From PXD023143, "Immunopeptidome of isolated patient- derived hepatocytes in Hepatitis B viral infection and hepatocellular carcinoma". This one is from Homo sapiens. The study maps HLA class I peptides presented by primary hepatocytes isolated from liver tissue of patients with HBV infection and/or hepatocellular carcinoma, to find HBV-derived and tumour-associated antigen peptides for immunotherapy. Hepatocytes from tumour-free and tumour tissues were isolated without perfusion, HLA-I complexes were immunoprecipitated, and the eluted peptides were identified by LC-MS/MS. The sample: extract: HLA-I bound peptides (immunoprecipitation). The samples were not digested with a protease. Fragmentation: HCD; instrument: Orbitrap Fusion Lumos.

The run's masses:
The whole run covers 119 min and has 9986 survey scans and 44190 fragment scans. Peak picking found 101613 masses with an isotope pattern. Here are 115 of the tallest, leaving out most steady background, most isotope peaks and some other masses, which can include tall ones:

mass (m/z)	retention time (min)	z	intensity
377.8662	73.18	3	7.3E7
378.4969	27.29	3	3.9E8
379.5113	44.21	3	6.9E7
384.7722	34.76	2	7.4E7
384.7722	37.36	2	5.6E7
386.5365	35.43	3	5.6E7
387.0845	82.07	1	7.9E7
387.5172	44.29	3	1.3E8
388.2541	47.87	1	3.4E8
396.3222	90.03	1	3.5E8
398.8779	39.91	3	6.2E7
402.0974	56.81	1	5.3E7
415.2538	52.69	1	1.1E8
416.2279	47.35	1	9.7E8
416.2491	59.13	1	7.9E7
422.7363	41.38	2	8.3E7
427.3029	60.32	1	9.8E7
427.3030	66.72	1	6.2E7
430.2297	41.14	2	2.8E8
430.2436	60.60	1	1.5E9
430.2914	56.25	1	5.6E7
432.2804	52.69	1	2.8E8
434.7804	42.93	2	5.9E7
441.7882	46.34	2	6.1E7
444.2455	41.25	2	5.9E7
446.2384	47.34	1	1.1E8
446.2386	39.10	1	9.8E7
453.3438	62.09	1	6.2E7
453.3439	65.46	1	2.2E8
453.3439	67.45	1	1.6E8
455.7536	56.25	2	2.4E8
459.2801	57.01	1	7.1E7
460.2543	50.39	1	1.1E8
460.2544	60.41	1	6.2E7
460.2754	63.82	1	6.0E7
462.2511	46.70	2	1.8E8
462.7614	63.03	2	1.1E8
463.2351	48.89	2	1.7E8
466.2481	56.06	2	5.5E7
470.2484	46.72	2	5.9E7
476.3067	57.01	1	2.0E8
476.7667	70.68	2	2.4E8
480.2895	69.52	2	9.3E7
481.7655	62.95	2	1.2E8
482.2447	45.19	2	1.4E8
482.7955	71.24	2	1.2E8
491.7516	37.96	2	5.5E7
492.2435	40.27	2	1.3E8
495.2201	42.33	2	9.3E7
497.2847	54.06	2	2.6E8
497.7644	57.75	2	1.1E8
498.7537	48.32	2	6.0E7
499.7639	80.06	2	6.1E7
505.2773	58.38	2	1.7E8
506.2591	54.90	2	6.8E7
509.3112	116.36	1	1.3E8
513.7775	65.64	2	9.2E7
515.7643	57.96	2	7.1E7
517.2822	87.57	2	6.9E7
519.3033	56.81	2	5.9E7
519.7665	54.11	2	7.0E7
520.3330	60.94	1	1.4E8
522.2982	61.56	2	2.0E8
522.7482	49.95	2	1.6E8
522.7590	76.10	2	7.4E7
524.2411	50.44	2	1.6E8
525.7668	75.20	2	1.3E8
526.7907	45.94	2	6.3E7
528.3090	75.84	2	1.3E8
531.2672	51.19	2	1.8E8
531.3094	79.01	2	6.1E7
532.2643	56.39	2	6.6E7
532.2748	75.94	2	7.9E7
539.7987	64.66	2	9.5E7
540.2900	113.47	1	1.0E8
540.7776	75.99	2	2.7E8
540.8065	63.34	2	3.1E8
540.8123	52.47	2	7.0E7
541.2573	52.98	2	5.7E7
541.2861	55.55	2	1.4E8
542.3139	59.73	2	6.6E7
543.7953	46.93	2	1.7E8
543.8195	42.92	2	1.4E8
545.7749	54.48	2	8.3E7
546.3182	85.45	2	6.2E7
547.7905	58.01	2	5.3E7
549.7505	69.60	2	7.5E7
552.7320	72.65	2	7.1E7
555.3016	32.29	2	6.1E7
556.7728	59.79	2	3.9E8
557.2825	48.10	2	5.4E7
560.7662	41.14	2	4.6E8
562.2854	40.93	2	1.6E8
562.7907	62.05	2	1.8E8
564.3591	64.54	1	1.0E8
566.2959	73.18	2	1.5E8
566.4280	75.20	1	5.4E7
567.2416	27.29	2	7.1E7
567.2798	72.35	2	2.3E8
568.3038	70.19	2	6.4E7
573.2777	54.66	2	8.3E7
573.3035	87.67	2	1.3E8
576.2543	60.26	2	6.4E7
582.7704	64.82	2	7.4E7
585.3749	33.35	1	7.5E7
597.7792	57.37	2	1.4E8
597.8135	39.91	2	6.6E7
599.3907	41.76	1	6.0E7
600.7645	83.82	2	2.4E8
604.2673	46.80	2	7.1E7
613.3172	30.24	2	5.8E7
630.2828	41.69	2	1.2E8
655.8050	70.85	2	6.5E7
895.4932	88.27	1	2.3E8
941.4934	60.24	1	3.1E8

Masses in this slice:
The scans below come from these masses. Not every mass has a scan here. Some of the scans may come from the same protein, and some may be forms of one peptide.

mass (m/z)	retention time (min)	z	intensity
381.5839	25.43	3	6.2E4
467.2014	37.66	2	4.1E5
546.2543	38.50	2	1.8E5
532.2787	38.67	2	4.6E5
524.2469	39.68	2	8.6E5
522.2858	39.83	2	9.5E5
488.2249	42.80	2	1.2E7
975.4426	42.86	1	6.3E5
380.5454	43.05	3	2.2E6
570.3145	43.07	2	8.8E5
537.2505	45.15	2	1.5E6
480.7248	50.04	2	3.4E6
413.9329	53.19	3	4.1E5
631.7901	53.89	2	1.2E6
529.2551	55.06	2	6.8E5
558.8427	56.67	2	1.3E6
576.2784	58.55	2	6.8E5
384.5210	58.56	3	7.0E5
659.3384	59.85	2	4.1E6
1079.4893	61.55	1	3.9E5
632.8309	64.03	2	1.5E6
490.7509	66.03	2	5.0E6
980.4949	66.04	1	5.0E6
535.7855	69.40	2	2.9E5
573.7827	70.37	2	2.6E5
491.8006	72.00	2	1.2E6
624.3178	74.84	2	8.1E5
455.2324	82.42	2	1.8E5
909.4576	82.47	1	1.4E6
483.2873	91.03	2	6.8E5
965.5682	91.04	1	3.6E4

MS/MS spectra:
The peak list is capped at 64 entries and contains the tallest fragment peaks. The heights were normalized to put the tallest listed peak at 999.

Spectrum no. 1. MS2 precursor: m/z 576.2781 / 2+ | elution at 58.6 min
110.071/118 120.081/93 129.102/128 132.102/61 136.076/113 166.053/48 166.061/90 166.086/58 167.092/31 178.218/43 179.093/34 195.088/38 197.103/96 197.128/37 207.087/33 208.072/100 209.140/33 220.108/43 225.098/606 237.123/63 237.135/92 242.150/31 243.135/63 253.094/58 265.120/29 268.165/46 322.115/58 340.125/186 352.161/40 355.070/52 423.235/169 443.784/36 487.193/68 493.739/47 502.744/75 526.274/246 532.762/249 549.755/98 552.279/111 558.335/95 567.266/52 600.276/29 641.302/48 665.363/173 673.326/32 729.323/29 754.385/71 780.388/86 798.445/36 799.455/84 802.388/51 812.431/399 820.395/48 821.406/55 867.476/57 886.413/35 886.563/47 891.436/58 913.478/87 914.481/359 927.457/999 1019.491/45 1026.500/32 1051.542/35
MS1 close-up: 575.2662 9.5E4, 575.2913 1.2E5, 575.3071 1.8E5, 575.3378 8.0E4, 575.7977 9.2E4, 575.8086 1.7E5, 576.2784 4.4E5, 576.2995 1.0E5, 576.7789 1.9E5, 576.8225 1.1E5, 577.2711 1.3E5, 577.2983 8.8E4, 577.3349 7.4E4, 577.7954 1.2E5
Shortlist:
* SHDFLETRF | 99%
From: F-box only protein 34 (FBXO34, Q9NWN3)
Labelled peaks:
166.09	y1
423.24	y3
552.28	y4
665.36	y5
812.43	y6
927.46	y7
532.76	y8^2
225.10	b2
340.13	b3
487.19	b4
600.28	b5
729.32	b6
493.74	b8^2
207.09	b2-H2O
322.12	b3-H2O
197.10	a2
243.14	int(LE)
253.09	int(HD)
110.07	immonium H
120.08	immonium F

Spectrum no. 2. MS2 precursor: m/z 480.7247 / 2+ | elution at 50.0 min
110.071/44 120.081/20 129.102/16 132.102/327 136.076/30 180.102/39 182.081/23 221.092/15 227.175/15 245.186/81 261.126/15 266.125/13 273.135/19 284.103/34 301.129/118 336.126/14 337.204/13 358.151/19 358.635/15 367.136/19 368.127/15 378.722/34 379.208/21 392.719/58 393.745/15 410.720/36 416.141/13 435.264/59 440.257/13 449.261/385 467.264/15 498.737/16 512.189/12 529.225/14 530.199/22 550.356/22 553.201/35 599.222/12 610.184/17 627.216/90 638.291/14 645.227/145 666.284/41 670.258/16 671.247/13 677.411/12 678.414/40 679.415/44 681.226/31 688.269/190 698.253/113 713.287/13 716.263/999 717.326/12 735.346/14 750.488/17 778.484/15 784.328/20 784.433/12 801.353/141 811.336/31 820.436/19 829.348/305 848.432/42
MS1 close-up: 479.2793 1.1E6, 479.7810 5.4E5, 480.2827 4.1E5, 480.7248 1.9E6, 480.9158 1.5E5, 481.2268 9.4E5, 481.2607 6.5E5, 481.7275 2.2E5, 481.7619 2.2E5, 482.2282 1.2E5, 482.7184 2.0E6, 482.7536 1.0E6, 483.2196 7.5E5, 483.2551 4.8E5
Shortlist:
* YHGGDDALL | 99%
From: Zinc finger HIT domain-containing protein 2 (ZNHIT2, Q9UHR6)
Labelled peaks:
132.10	y1
245.19	y2
301.13	b2
358.15	b3
530.20	b5
645.23	b6
716.26	b7
358.64	b7^2
829.35	b8
227.18	y2-H2O
512.19	b5-H2O
627.22	b6-H2O
698.25	b7-H2O
811.34	b8-H2O
273.14	a2
688.27	a7
801.35	a8
367.14	int(HGGD)
110.07	immonium H
136.08	immonium Y

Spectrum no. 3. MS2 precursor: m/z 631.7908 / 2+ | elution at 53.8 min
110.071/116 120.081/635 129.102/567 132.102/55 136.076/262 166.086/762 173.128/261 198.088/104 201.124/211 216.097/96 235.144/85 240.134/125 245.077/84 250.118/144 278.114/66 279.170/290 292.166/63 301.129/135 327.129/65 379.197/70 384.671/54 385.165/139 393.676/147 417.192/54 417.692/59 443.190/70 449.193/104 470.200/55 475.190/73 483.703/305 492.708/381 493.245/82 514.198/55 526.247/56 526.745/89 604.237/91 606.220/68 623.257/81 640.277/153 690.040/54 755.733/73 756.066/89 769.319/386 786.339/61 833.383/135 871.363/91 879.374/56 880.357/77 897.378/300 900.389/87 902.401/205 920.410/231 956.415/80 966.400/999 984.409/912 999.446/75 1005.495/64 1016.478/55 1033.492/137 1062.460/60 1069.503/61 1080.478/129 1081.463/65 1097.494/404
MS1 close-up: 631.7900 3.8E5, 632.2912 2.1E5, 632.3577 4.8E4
Shortlist:
* KYSNM(ox)EQSLF | 99%
From: RNA helicase aquarius (AQR, O60306)
Labelled peaks:
166.09	y1
279.17	y2
292.17	b2
379.20	b3
493.25	b4
640.28	b5
769.32	b6
385.17	b6^2
897.38	b7
449.19	b7^2
984.41	b8
492.71	b8^2
1097.49	b9
833.38	b7-CH4SO
879.37	b7-H2O
880.36	b7-NH3
920.41	b8-CH4SO
966.40	b8-H2O
483.70	b8-H2O^2
1033.49	b9-CH4SO
956.42	a8
1069.50	a9
173.13	int(SL-CO)
198.09	int(QS-H2O)
201.12	int(SL)
216.10	int(QS)
120.08	immonium F
136.08	immonium Y

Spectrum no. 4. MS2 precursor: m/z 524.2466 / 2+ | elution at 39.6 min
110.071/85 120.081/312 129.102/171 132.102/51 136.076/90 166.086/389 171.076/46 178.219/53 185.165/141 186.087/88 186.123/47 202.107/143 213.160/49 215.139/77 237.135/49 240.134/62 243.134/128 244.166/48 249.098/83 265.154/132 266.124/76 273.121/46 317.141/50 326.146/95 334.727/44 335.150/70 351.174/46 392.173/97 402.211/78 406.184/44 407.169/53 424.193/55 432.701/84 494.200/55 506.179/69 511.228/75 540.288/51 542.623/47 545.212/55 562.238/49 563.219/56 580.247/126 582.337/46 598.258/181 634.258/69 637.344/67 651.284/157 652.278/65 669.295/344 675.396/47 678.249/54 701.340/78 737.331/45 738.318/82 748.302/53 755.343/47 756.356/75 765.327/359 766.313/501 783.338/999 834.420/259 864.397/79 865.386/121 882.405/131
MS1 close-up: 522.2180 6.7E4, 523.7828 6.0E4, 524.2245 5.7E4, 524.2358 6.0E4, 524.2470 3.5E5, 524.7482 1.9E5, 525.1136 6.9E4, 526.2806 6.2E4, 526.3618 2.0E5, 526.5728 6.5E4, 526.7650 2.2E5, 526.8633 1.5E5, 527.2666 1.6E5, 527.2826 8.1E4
Shortlist:
* QHSASSANVF | 99%
From: Protein TASOR 2 (TASOR2, Q5VWN6)
Labelled peaks:
166.09	y1
265.15	y2
266.12	b2
424.19	b4
511.23	b5
598.26	b6
669.30	b7
335.15	b7^2
783.34	b8
392.17	b8^2
882.41	b9
249.10	b2-NH3
406.18	b4-H2O
407.17	b4-NH3
494.20	b5-NH3
580.25	b6-H2O
651.28	b7-H2O
326.15	b7-H2O^2
765.33	b8-H2O
766.31	b8-NH3
864.40	b9-H2O
865.39	b9-NH3
432.70	b9-H2O^2
755.34	a8
186.09	int(AN)
273.12	int(SAN)
110.07	immonium H
120.08	immonium F

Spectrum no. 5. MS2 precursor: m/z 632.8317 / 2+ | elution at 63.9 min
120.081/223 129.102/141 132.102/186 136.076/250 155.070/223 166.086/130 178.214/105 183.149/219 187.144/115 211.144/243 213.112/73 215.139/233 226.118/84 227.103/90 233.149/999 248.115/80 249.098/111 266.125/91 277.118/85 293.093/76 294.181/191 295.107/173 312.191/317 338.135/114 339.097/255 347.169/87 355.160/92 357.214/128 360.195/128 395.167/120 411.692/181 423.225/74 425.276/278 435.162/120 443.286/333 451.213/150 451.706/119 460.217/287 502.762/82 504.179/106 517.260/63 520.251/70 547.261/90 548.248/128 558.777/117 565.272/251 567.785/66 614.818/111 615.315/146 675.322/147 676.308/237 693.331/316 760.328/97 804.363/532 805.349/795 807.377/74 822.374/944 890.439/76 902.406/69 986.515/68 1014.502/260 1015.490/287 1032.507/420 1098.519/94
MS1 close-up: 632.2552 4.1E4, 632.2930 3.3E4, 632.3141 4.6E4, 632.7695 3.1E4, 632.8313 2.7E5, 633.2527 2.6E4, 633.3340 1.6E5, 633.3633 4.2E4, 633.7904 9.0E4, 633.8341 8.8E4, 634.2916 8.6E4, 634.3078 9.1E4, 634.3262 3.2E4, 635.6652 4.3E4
Shortlist:
* QHEGLQEPLTL | 99%
From: HLA class I histocompatibility antigen, C alpha chain (HLA-C, P10321)
Labelled peaks:
132.10	y1
233.15	y2
443.29	y4
266.13	b2
395.17	b3
565.27	b5
693.33	b6
347.17	b6^2
822.37	b7
411.69	b7^2
460.22	b8^2
1032.51	b9
215.14	y2-H2O
425.28	y4-H2O
248.12	b2-H2O
249.10	b2-NH3
435.16	b4-NH3
547.26	b5-H2O
548.25	b5-NH3
675.32	b6-H2O
676.31	b6-NH3
804.36	b7-H2O
805.35	b7-NH3
902.41	b8-NH3
451.21	b8-H2O^2
451.71	b8-NH3^2
1014.50	b9-H2O
1015.49	b9-NH3
183.15	int(PL-CO)
211.14	int(PL)
227.10	int(EP)
294.18	int(PLT-H2O)
312.19	int(PLT)
355.16	int(QEP)

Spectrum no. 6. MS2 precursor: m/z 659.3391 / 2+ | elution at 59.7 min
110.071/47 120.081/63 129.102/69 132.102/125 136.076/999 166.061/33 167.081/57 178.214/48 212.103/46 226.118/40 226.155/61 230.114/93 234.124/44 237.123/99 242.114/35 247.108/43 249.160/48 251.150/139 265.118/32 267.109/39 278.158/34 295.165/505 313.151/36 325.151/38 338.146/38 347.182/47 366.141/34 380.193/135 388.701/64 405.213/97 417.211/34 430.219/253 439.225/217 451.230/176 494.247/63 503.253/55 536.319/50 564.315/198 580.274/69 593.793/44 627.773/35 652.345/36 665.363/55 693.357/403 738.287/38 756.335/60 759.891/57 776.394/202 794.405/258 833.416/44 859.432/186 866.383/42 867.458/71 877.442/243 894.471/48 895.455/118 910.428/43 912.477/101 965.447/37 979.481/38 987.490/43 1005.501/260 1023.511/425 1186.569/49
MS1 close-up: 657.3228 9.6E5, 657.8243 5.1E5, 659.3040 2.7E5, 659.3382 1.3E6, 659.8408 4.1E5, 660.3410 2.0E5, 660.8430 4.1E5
Shortlist:
* IHEALETTQYL | 99%
From: Collagen alpha-2(VI) chain (COL6A2, P12110)
Labelled peaks:
132.10	y1
295.17	y2
251.15	b2
380.19	b3
451.23	b4
564.32	b5
693.36	b6
347.18	b6^2
794.41	b7
895.46	b8
1023.51	b9
1186.57	b10
593.79	b10^2
405.21	y3-H2O
776.39	b7-H2O
388.70	b7-H2O^2
877.44	b8-H2O
439.23	b8-H2O^2
1005.50	b9-H2O
503.25	b9-H2O^2
536.32	a5
665.36	a6
867.46	a8
212.10	int(TQ-H2O)
230.11	int(TQ)
267.11	int(HE)
338.15	int(HEA)
110.07	immonium H
136.08	immonium Y

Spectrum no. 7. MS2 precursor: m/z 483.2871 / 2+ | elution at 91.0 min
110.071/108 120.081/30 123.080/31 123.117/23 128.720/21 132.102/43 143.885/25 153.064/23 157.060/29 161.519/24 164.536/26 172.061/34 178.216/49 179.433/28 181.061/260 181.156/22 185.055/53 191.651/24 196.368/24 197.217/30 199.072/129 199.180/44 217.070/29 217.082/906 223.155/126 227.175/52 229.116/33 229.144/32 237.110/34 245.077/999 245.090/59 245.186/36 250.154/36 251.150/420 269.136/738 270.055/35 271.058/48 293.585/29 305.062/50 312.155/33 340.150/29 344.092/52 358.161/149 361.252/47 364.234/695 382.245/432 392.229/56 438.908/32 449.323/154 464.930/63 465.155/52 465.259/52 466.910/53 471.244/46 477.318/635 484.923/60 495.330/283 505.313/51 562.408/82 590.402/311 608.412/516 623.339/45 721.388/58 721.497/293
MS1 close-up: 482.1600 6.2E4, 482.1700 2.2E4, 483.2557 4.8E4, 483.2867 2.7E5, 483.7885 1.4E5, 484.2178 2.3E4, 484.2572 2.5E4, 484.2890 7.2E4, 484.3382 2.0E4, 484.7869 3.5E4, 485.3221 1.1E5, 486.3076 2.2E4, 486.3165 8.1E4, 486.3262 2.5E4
Shortlist:
* DEILLHIL | 99%
From: F-box/LRR-repeat protein 18 (FBXL18, Q96ME1)
Labelled peaks:
132.10	y1
245.19	y2
382.25	y3
495.33	y4
608.41	y5
721.50	y6
361.25	y6^2
245.08	b2
358.16	b3
471.24	b4
721.39	b6
227.18	y2-H2O
364.23	y3-H2O
477.32	y4-H2O
340.15	b3-H2O
217.08	a2
223.16	int(LH-CO)
251.15	int(LH)
110.07	immonium H

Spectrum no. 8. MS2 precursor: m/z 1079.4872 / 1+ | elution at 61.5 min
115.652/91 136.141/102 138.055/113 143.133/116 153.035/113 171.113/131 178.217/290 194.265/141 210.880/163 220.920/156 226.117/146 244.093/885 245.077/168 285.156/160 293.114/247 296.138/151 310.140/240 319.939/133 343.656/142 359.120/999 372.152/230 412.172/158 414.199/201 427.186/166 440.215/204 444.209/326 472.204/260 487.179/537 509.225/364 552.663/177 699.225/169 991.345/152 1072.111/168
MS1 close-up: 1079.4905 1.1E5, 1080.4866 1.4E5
Shortlist:
* DENIVPTEY | 99%
From: RNA helicase aquarius (AQR, O60306)
Labelled peaks:
412.17	y3
509.23	y4
245.08	b2
359.12	b3
472.20	b4
293.11	y2-H2O
444.21	a4

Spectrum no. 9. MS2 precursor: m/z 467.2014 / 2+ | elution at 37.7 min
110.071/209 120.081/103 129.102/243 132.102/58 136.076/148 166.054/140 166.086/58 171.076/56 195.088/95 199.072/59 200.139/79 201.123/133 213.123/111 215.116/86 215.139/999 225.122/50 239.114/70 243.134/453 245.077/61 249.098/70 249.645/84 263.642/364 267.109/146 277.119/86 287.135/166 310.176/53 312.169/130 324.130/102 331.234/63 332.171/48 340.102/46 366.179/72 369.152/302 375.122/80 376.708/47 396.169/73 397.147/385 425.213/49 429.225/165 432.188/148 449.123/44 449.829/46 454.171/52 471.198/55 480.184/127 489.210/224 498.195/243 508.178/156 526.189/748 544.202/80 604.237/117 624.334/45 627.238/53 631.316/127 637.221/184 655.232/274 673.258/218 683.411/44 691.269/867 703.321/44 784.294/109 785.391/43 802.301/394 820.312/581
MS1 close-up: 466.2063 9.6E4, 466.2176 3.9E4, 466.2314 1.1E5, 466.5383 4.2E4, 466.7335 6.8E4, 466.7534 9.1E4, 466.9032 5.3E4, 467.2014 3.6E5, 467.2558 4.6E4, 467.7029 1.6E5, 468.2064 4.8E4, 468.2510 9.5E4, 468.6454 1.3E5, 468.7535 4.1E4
Shortlist:
* IESDGHEF | 99%
From: Rho guanine nucleotide exchange factor 18 (ARHGEF18, Q6ZSZ5)
Labelled peaks:
166.09	y1
432.19	y3
489.21	y4
604.24	y5
691.27	y6
820.31	y7
243.13	b2
277.12	y2-H2O
471.20	y4-H2O
673.26	y6-H2O
802.30	y7-H2O
225.12	b2-H2O
215.14	a2
195.09	int(GH)
239.11	int(HE-CO)
249.10	int(HE-H2O)
267.11	int(HE)
324.13	int(GHE)
397.15	int(SDGH)
110.07	immonium H
120.08	immonium F

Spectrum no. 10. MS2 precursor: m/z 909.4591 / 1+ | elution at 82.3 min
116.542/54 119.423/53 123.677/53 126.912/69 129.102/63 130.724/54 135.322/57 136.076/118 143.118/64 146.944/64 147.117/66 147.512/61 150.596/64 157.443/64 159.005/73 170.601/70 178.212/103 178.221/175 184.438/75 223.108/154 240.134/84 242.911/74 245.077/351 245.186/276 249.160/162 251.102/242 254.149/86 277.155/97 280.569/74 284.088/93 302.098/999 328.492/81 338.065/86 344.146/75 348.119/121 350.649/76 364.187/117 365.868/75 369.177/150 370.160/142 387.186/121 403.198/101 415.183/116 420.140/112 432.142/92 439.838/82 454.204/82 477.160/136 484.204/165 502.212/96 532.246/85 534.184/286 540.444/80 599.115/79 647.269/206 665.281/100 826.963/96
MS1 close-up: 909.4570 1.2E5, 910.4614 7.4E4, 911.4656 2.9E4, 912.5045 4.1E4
Shortlist:
* DEGISYIL | 99%
From: Fibronectin type-III domain-containing protein 3A (FNDC3A, Q9Y2H6)
Labelled peaks:
245.19	y2
245.08	b2
302.10	b3
415.18	b4
502.21	b5
665.28	b6
484.20	b5-H2O
647.27	b6-H2O
387.19	a4
364.19	int(ISY)
136.08	immonium Y

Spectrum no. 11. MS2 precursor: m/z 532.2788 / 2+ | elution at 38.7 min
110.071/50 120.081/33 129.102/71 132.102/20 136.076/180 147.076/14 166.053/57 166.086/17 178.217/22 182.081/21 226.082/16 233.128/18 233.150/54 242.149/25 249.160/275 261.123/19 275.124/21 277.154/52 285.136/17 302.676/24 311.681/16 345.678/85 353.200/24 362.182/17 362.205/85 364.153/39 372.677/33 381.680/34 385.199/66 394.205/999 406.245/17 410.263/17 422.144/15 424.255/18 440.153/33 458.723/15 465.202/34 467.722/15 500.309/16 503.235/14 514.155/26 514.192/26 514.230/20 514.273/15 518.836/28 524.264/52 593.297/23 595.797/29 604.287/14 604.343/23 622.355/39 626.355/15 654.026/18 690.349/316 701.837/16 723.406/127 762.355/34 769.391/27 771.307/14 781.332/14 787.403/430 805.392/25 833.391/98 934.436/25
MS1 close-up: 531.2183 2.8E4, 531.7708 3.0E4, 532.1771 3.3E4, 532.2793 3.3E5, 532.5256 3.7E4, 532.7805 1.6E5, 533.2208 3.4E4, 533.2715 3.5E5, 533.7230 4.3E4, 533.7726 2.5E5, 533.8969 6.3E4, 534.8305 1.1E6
Shortlist:
* LYPPKTPTM(ox) | 99%
From: Sialoadhesin (SIGLEC1, Q9BZZ2)
Labelled peaks:
166.05	y1
364.15	y3
465.20	y4
593.30	y5
690.35	y6
345.68	y6^2
787.40	y7
394.21	y7^2
277.15	b2
626.36	y6-CH4SO
723.41	y7-CH4SO
769.39	y7-H2O
362.21	y7-CH4SO^2
385.20	y7-H2O^2
249.16	a2
233.13	int(YP-CO)
261.12	int(YP)
424.26	int(PPKT)
622.36	int(PPKTPT)
136.08	immonium Y

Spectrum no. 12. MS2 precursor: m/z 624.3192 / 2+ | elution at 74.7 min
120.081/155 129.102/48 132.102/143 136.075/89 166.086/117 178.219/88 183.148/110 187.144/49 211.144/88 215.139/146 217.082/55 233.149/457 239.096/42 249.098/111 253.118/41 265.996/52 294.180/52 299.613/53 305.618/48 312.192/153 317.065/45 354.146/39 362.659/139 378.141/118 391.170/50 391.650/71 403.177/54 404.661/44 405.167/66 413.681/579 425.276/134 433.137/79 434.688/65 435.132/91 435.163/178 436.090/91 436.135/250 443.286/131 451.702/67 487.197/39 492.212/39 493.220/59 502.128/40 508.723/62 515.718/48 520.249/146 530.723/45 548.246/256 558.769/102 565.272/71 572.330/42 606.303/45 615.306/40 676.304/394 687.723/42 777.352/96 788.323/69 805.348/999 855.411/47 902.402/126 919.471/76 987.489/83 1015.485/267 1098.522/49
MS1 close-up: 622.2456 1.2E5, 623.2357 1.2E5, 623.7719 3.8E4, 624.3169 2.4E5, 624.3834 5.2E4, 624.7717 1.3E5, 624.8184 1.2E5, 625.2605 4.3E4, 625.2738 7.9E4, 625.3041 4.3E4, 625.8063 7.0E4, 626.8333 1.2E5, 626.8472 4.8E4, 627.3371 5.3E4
Compared with scan 5, this peptide measures about 17.02 Da lighter. The peaks in common include scan 5's y1, y2 and y4. Moved by the same mass: scan 5's b2 to 249.10, b3 to 378.14, b5 to 548.25, b6 to 676.30, b7 to 805.35.
Shortlist:
* (pyro)-QHEGLQEPLTL | 99%
From: HLA class I histocompatibility antigen, C alpha chain (HLA-C, P10321)
Labelled peaks:
132.10	y1
233.15	y2
443.29	y4
572.33	y5
249.10	b2
378.14	b3
435.16	b4
548.25	b5
676.30	b6
805.35	b7
403.18	b7^2
902.40	b8
451.70	b8^2
1015.49	b9
558.77	b10^2
215.14	y2-H2O
425.28	y4-H2O
788.32	b7-NH3
1098.52	b10-H2O
520.25	a5
777.35	a7
987.49	a9
615.31	parent-H2O^2
183.15	int(PL-CO)
211.14	int(PL)
294.18	int(PLT-H2O)
312.19	int(PLT)

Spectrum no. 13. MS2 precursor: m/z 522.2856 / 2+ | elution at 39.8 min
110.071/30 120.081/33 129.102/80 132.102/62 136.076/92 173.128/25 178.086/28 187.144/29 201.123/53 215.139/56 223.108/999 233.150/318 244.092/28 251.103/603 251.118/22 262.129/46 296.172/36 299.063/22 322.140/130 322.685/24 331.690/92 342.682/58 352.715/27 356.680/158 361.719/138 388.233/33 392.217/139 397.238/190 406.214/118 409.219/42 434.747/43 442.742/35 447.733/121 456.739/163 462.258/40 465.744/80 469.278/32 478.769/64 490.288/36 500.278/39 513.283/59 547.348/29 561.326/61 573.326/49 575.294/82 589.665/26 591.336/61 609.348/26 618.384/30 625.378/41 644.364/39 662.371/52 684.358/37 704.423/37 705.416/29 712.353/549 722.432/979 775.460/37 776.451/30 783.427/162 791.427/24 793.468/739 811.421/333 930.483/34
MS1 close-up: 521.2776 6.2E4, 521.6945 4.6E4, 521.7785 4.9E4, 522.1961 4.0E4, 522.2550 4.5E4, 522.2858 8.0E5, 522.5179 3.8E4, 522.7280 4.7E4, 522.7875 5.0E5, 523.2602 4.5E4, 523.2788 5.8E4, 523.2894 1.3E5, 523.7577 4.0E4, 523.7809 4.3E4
Shortlist:
* SYAPRHVTL | 99%
From: Sialoadhesin (SIGLEC1, Q9BZZ2)
Labelled peaks:
132.10	y1
233.15	y2
469.28	y4
625.38	y5
722.43	y6
361.72	y6^2
793.47	y7
397.24	y7^2
478.77	y8^2
251.10	b2
322.14	b3
575.29	b5
712.35	b6
356.68	b6^2
811.42	b7
406.21	b7^2
456.74	b8^2
215.14	y2-H2O
704.42	y6-H2O
352.72	y6-H2O^2
775.46	y7-H2O
388.23	y7-H2O^2
447.73	b8-H2O^2
223.11	a2
684.36	a6
783.43	a7
513.28	parent-H2O^2
173.13	int(VT-CO)
201.12	int(VT)
462.26	int(APRH)
490.29	int(PRHV)
591.34	int(PRHVT)
110.07	immonium H
136.08	immonium Y

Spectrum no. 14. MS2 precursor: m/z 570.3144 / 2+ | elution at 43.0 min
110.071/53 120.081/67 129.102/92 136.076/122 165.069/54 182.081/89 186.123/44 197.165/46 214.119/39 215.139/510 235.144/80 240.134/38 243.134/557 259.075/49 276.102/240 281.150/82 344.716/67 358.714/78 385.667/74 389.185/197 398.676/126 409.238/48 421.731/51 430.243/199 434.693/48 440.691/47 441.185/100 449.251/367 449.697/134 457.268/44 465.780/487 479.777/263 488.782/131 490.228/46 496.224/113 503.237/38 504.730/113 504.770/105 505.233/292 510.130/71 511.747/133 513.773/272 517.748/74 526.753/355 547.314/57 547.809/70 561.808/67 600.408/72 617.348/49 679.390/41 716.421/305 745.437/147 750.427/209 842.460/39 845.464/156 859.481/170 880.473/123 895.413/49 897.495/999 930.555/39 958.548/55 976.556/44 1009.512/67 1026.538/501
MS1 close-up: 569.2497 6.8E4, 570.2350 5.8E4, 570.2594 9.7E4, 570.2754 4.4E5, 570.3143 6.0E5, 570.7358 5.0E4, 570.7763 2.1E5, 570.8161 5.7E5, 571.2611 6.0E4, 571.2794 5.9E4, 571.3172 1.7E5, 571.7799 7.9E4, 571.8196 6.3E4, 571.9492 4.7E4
Shortlist:
* IEFARKNVY | 99%
From: Perilipin-2 (PLIN2, Q99541)
Labelled peaks:
182.08	y1
281.15	y2
679.39	y5
750.43	y6
897.50	y7
449.25	y7^2
1026.54	y8
513.77	y8^2
243.13	b2
745.44	b6
859.48	b7
430.24	b7^2
958.55	b8
479.78	b8^2
880.47	y7-NH3
1009.51	y8-NH3
504.77	y8-H2O^2
842.46	b7-NH3
421.73	b7-NH3^2
215.14	a2
930.56	a8
186.12	int(NV-CO)
214.12	int(NV)
120.08	immonium F
136.08	immonium Y

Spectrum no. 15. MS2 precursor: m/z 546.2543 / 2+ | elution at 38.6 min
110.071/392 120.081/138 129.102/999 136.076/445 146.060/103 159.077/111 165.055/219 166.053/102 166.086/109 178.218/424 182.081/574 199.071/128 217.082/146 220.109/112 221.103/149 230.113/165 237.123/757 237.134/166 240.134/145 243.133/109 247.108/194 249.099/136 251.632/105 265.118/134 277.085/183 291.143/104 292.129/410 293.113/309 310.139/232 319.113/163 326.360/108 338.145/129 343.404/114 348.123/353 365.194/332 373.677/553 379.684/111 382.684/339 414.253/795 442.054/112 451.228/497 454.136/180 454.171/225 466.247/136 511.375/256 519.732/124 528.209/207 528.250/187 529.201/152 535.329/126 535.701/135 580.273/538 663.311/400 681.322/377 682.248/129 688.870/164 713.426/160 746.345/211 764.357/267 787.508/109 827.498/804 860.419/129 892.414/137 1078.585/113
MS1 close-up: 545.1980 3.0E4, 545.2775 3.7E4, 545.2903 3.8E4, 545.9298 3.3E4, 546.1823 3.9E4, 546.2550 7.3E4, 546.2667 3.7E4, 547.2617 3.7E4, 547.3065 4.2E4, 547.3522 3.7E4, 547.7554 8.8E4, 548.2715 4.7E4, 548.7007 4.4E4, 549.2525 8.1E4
Shortlist:
* HEALETTQY | 99%
From: Collagen alpha-2(VI) chain (COL6A2, P12110)
Labelled peaks:
182.08	y1
310.14	y2
338.15	b3
451.23	b4
580.27	b5
681.32	b6
292.13	y2-H2O
293.11	y2-NH3
249.10	b2-H2O
663.31	b6-H2O
764.36	b7-H2O
382.68	b7-H2O^2
892.41	b8-H2O
110.07	immonium H
136.08	immonium Y

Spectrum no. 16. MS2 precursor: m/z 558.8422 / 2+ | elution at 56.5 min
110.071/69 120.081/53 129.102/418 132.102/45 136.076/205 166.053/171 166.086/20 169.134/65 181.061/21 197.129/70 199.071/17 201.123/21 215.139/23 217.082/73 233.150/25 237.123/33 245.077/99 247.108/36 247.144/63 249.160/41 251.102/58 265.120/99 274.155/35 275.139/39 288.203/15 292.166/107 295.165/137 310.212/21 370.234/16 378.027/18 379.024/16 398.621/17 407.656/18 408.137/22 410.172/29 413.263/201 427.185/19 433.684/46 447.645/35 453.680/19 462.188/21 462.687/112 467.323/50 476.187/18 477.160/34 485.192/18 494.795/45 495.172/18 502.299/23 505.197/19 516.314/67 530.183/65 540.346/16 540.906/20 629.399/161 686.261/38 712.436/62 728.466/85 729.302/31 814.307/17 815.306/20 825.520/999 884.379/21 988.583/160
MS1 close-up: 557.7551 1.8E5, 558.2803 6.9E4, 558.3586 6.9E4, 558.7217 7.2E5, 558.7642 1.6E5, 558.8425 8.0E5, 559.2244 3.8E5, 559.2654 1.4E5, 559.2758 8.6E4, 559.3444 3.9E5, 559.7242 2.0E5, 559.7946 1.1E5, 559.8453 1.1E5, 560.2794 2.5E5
Shortlist:
* KYPVLVERI | 99%
From: Rho guanine nucleotide exchange factor 18 (ARHGEF18, Q6ZSZ5) (or a close relative)
Labelled peaks:
132.10	y1
288.20	y2
516.31	y4
629.40	y5
728.47	y6
825.52	y7
413.26	y7^2
988.58	y8
494.80	y8^2
292.17	b2
274.16	b2-H2O
275.14	b2-NH3
169.13	int(PV-CO)
197.13	int(PV)
310.21	int(PVL)
136.08	immonium Y

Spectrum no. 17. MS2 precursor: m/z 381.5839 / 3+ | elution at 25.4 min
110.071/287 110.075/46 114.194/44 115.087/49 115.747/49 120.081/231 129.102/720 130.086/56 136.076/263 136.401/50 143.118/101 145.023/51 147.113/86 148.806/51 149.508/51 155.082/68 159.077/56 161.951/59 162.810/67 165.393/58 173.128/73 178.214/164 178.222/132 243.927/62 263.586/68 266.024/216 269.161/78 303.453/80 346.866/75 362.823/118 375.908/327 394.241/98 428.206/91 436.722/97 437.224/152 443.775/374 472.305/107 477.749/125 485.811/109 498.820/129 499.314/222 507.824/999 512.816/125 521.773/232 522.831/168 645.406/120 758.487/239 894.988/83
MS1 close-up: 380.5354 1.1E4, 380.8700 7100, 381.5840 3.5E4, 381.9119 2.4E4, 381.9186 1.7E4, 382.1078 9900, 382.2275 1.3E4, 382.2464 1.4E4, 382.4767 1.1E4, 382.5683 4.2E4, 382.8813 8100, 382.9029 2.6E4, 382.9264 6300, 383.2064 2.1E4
Shortlist:
* KKQKREVVK | 98%
From: Rho guanine nucleotide exchange factor 18 (ARHGEF18, Q6ZSZ5)
Labelled peaks:
147.11	y1
173.13	y3^2
758.49	y6
443.78	y7^2
507.82	y8^2
129.10	b2^2
498.82	b8^2
130.09	y1-NH3
499.31	y8-NH3^2
375.91	parent-NH3^3

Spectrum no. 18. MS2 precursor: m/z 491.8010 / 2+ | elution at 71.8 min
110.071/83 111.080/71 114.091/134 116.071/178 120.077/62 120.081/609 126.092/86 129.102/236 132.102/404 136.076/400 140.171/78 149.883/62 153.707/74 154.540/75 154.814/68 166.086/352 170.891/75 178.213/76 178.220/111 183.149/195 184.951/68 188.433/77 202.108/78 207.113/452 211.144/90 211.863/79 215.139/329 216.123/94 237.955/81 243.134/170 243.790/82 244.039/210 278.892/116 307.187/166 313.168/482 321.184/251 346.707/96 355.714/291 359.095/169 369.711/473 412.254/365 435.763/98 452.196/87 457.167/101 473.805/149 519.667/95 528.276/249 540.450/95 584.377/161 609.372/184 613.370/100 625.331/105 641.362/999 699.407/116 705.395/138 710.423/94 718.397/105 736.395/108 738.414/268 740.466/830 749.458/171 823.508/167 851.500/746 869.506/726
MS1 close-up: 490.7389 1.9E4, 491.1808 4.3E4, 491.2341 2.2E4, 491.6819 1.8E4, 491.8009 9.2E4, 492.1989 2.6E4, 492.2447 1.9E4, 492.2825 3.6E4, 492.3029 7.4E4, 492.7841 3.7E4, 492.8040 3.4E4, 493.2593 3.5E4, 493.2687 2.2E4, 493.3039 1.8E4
Shortlist:
* IEERLPIL | 99%
From: Perilipin-2 (PLIN2, Q99541)
Labelled peaks:
132.10	y1
740.47	y6
869.51	y7
243.13	b2
528.28	b4
641.36	b5
321.18	b5^2
738.41	b6
369.71	b6^2
851.50	b7
114.09	y1-H2O
215.14	a2
613.37	a5
710.42	a6
823.51	a7
183.15	int(LP-CO)
211.14	int(LP)

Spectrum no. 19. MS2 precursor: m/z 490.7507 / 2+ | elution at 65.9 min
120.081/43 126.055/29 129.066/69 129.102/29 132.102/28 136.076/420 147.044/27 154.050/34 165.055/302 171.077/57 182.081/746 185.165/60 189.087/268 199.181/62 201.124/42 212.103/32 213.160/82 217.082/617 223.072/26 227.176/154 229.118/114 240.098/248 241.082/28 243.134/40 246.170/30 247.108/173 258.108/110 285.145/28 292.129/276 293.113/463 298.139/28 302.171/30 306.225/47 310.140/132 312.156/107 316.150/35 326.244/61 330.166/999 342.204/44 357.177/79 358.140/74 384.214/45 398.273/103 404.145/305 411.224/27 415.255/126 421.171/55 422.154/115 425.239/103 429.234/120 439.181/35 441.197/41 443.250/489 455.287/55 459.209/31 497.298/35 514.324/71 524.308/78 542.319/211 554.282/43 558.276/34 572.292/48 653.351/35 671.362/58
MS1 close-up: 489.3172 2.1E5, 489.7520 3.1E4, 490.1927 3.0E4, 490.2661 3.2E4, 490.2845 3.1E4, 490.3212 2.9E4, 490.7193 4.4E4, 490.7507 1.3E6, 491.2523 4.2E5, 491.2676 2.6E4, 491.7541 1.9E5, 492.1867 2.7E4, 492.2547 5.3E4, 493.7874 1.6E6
Shortlist:
* SELLVEQY | 99%
From: Perilipin-2 (PLIN2, Q99541)
Labelled peaks:
182.08	y1
310.14	y2
439.18	y3
217.08	b2
330.17	b3
443.25	b4
542.32	b5
671.36	b6
292.13	y2-H2O
293.11	y2-NH3
421.17	y3-H2O
422.15	y3-NH3
312.16	b3-H2O
425.24	b4-H2O
524.31	b5-H2O
653.35	b6-H2O
189.09	a2
302.17	a3
415.26	a4
514.32	a5
185.17	int(LV-CO)
199.18	int(LL-CO)
201.12	int(VE-CO)
213.16	int(LV)
227.18	int(LL)
229.12	int(VE)
240.10	int(EQ-H2O)
243.13	int(EL)
258.11	int(EQ)
326.24	int(LLV)
342.20	int(LVE)
357.18	int(VEQ)
455.29	int(ELLV)
136.08	immonium Y

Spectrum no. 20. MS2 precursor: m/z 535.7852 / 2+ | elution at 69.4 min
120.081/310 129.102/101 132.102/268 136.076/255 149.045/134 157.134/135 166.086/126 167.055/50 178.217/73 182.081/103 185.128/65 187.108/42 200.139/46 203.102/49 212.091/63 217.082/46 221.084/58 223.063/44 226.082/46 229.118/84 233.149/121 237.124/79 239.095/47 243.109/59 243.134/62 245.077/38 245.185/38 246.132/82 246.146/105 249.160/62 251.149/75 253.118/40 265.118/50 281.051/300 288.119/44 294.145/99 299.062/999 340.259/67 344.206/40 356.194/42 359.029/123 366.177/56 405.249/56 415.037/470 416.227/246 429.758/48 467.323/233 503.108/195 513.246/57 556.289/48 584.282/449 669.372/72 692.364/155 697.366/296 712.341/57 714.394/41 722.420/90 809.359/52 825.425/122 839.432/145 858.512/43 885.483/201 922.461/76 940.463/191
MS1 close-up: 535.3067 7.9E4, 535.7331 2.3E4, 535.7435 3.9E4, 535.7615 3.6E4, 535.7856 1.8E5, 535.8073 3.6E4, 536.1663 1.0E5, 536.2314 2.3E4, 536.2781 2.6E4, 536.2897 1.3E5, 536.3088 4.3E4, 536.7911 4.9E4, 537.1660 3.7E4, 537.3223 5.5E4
Shortlist:
* LHDFALQNL | 99%
From: HEAT repeat-containing protein 5A (HEATR5A, Q86XA9)
Labelled peaks:
132.10	y1
246.15	y2
251.15	b2
366.18	b3
513.25	b4
584.28	b5
697.37	b6
825.43	b7
229.12	y2-NH3
356.19	y3-H2O
556.29	a5
669.37	a6
120.08	immonium F

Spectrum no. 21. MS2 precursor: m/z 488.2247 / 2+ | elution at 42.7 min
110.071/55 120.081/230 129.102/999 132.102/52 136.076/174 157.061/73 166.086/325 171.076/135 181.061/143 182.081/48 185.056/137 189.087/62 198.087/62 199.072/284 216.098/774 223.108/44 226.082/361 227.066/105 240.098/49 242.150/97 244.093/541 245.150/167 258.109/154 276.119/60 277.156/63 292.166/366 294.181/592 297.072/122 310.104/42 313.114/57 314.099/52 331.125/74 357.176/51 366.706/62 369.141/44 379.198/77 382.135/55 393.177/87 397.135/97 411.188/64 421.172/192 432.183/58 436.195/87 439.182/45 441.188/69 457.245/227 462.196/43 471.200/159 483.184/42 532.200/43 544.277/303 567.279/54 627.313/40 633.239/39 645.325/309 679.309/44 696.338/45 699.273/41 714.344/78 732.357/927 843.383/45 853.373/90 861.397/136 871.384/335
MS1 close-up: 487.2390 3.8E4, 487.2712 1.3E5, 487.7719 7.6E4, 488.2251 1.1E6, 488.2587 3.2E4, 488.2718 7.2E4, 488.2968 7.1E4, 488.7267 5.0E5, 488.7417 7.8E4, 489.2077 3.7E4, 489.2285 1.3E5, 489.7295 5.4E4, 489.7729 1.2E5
Shortlist:
* NESTSYKF | 99%
From: Fibronectin type-III domain-containing protein 3A (FNDC3A, Q9Y2H6)
Labelled peaks:
166.09	y1
294.18	y2
457.25	y3
544.28	y4
645.33	y5
732.36	y6
861.40	y7
244.09	b2
331.13	b3
277.16	y2-NH3
627.31	y5-H2O
714.34	y6-H2O
843.38	y7-H2O
226.08	b2-H2O
227.07	b2-NH3
313.11	b3-H2O
314.10	b3-NH3
216.10	a2
171.08	int(ST-H2O)
189.09	int(ST)
258.11	int(STS-H2O)
276.12	int(STS)
292.17	int(YK)
379.20	int(SYK)
439.18	int(STSY)
120.08	immonium F
136.08	immonium Y

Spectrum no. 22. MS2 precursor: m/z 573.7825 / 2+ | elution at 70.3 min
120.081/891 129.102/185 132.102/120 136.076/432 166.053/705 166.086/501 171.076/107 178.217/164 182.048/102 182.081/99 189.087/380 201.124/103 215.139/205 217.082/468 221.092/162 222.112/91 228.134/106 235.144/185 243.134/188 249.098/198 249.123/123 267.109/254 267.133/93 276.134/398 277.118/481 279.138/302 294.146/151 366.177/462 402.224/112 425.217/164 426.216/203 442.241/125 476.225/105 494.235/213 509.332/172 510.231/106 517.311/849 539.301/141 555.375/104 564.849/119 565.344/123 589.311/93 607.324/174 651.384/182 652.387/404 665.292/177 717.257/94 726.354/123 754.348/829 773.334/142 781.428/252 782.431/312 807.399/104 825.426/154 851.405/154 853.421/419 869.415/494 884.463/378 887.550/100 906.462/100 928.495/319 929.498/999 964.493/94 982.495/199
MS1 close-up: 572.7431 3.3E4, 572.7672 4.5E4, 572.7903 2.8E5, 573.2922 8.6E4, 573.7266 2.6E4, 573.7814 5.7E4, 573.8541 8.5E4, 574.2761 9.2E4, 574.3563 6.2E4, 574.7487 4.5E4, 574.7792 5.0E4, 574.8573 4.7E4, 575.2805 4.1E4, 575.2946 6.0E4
Shortlist:
* EHVSGPFVQF | 99%
From: DENN domain-containing protein 2D (DENND2D, Q9H6A0)
Labelled peaks:
166.09	y1
294.15	y2
267.11	b2
366.18	b3
510.23	b5
754.35	b7
853.42	b8
276.13	y2-H2O
277.12	y2-NH3
249.10	b2-H2O
726.35	a7
825.43	a8
120.08	immonium F

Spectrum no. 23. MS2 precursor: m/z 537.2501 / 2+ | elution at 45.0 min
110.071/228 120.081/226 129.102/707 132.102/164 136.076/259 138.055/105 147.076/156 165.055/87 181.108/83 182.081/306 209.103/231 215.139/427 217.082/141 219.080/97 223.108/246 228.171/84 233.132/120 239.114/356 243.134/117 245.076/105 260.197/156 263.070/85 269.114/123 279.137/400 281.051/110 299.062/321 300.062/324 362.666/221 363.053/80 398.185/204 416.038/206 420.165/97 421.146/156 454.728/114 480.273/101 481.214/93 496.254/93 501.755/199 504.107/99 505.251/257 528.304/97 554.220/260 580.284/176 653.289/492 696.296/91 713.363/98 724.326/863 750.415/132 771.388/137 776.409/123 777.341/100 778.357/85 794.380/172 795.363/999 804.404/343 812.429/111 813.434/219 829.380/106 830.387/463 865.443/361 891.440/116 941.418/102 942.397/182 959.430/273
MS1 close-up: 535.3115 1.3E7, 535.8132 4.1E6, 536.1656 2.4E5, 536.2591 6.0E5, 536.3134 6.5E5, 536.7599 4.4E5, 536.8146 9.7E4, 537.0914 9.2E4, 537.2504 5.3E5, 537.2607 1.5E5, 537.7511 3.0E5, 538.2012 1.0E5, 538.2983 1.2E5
Shortlist:
* THEDAVAAM(ox)L | 99%
From: G-rich sequence factor 1 (GRSF1, Q12849)
Labelled peaks:
132.10	y1
279.14	y2
239.11	b2
554.22	b5
653.29	b6
724.33	b7
362.67	b7^2
795.36	b8
398.19	b8^2
942.40	b9
215.14	y2-CH4SO
771.39	y8-CH4SO
505.25	parent-CH4SO^2
110.07	immonium H

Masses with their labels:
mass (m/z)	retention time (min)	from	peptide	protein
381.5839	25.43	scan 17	KKQKREVVK	ARHGEF18
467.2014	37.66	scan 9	IESDGHEF	ARHGEF18
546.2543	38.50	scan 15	HEALETTQY	COL6A2
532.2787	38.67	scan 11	LYPPKTPTM(ox)	SIGLEC1
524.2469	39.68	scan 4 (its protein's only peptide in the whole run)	QHSASSANVF	TASOR2 (rests on one peptide)
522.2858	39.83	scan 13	SYAPRHVTL	SIGLEC1
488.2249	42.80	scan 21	NESTSYKF	FNDC3A
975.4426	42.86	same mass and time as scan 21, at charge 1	NESTSYKF	FNDC3A
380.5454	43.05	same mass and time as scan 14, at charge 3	IEFARKNVY	PLIN2
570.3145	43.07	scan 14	IEFARKNVY	PLIN2
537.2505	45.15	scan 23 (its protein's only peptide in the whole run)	THEDAVAAM(ox)L	GRSF1 (rests on one peptide)
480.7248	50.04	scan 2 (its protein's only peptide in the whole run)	YHGGDDALL	ZNHIT2 (rests on one peptide)
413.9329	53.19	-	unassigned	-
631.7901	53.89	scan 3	KYSNM(ox)EQSLF	AQR
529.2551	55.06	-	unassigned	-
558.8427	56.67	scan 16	KYPVLVERI	ARHGEF18 (or a close relative)
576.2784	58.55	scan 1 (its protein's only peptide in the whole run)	SHDFLETRF	FBXO34 (rests on one peptide)
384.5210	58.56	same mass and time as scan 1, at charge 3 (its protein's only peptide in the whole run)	SHDFLETRF	FBXO34 (rests on one peptide)
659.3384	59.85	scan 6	IHEALETTQYL	COL6A2
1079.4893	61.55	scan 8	DENIVPTEY	AQR
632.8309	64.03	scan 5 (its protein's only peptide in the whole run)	QHEGLQEPLTL	HLA-C (rests on one peptide)
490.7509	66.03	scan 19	SELLVEQY	PLIN2
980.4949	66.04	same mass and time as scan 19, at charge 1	SELLVEQY	PLIN2
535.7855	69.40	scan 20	LHDFALQNL	HEATR5A
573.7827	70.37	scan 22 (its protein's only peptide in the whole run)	EHVSGPFVQF	DENND2D (rests on one peptide)
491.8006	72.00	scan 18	IEERLPIL	PLIN2
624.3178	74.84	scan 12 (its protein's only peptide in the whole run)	(pyro)-QHEGLQEPLTL	HLA-C (rests on one peptide)
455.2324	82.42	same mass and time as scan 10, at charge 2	DEGISYIL	FNDC3A
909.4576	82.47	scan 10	DEGISYIL	FNDC3A
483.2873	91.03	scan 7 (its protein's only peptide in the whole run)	DEILLHIL	FBXL18 (rests on one peptide)
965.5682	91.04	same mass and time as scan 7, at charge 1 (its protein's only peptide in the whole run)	DEILLHIL	FBXL18 (rests on one peptide)

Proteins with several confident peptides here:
- Scans 3 and 8: 2 peptides of RNA helicase aquarius (AQR, O60306). These scans cover residues 435-443 and 1111-1120 of its 1485 residues.
- Scans 6 and 15: 2 peptides of Collagen alpha-2(VI) chain (COL6A2, P12110). These scans cover residues 901-911 of its 1019 residues.
- Scans 9, 16 and 17: 3 peptides of Rho guanine nucleotide exchange factor 18 (ARHGEF18, Q6ZSZ5). These scans cover residues 417-424, 439-447 and 605-613 of its 1361 residues. 1 of the peptides could also come from a close relative.
- Scans 10 and 21: 2 peptides of Fibronectin type-III domain-containing protein 3A (FNDC3A, Q9Y2H6). These scans cover residues 496-503 and 1014-1021 of its 1198 residues.
- Scans 11 and 13: 2 peptides of Sialoadhesin (SIGLEC1, Q9BZZ2). These scans cover residues 981-989 and 1530-1538 of its 1709 residues.
- Scans 14, 18 and 19: 3 peptides of Perilipin-2 (PLIN2, Q99541). These scans cover residues 90-97, 183-190 and 260-268 of its 437 residues.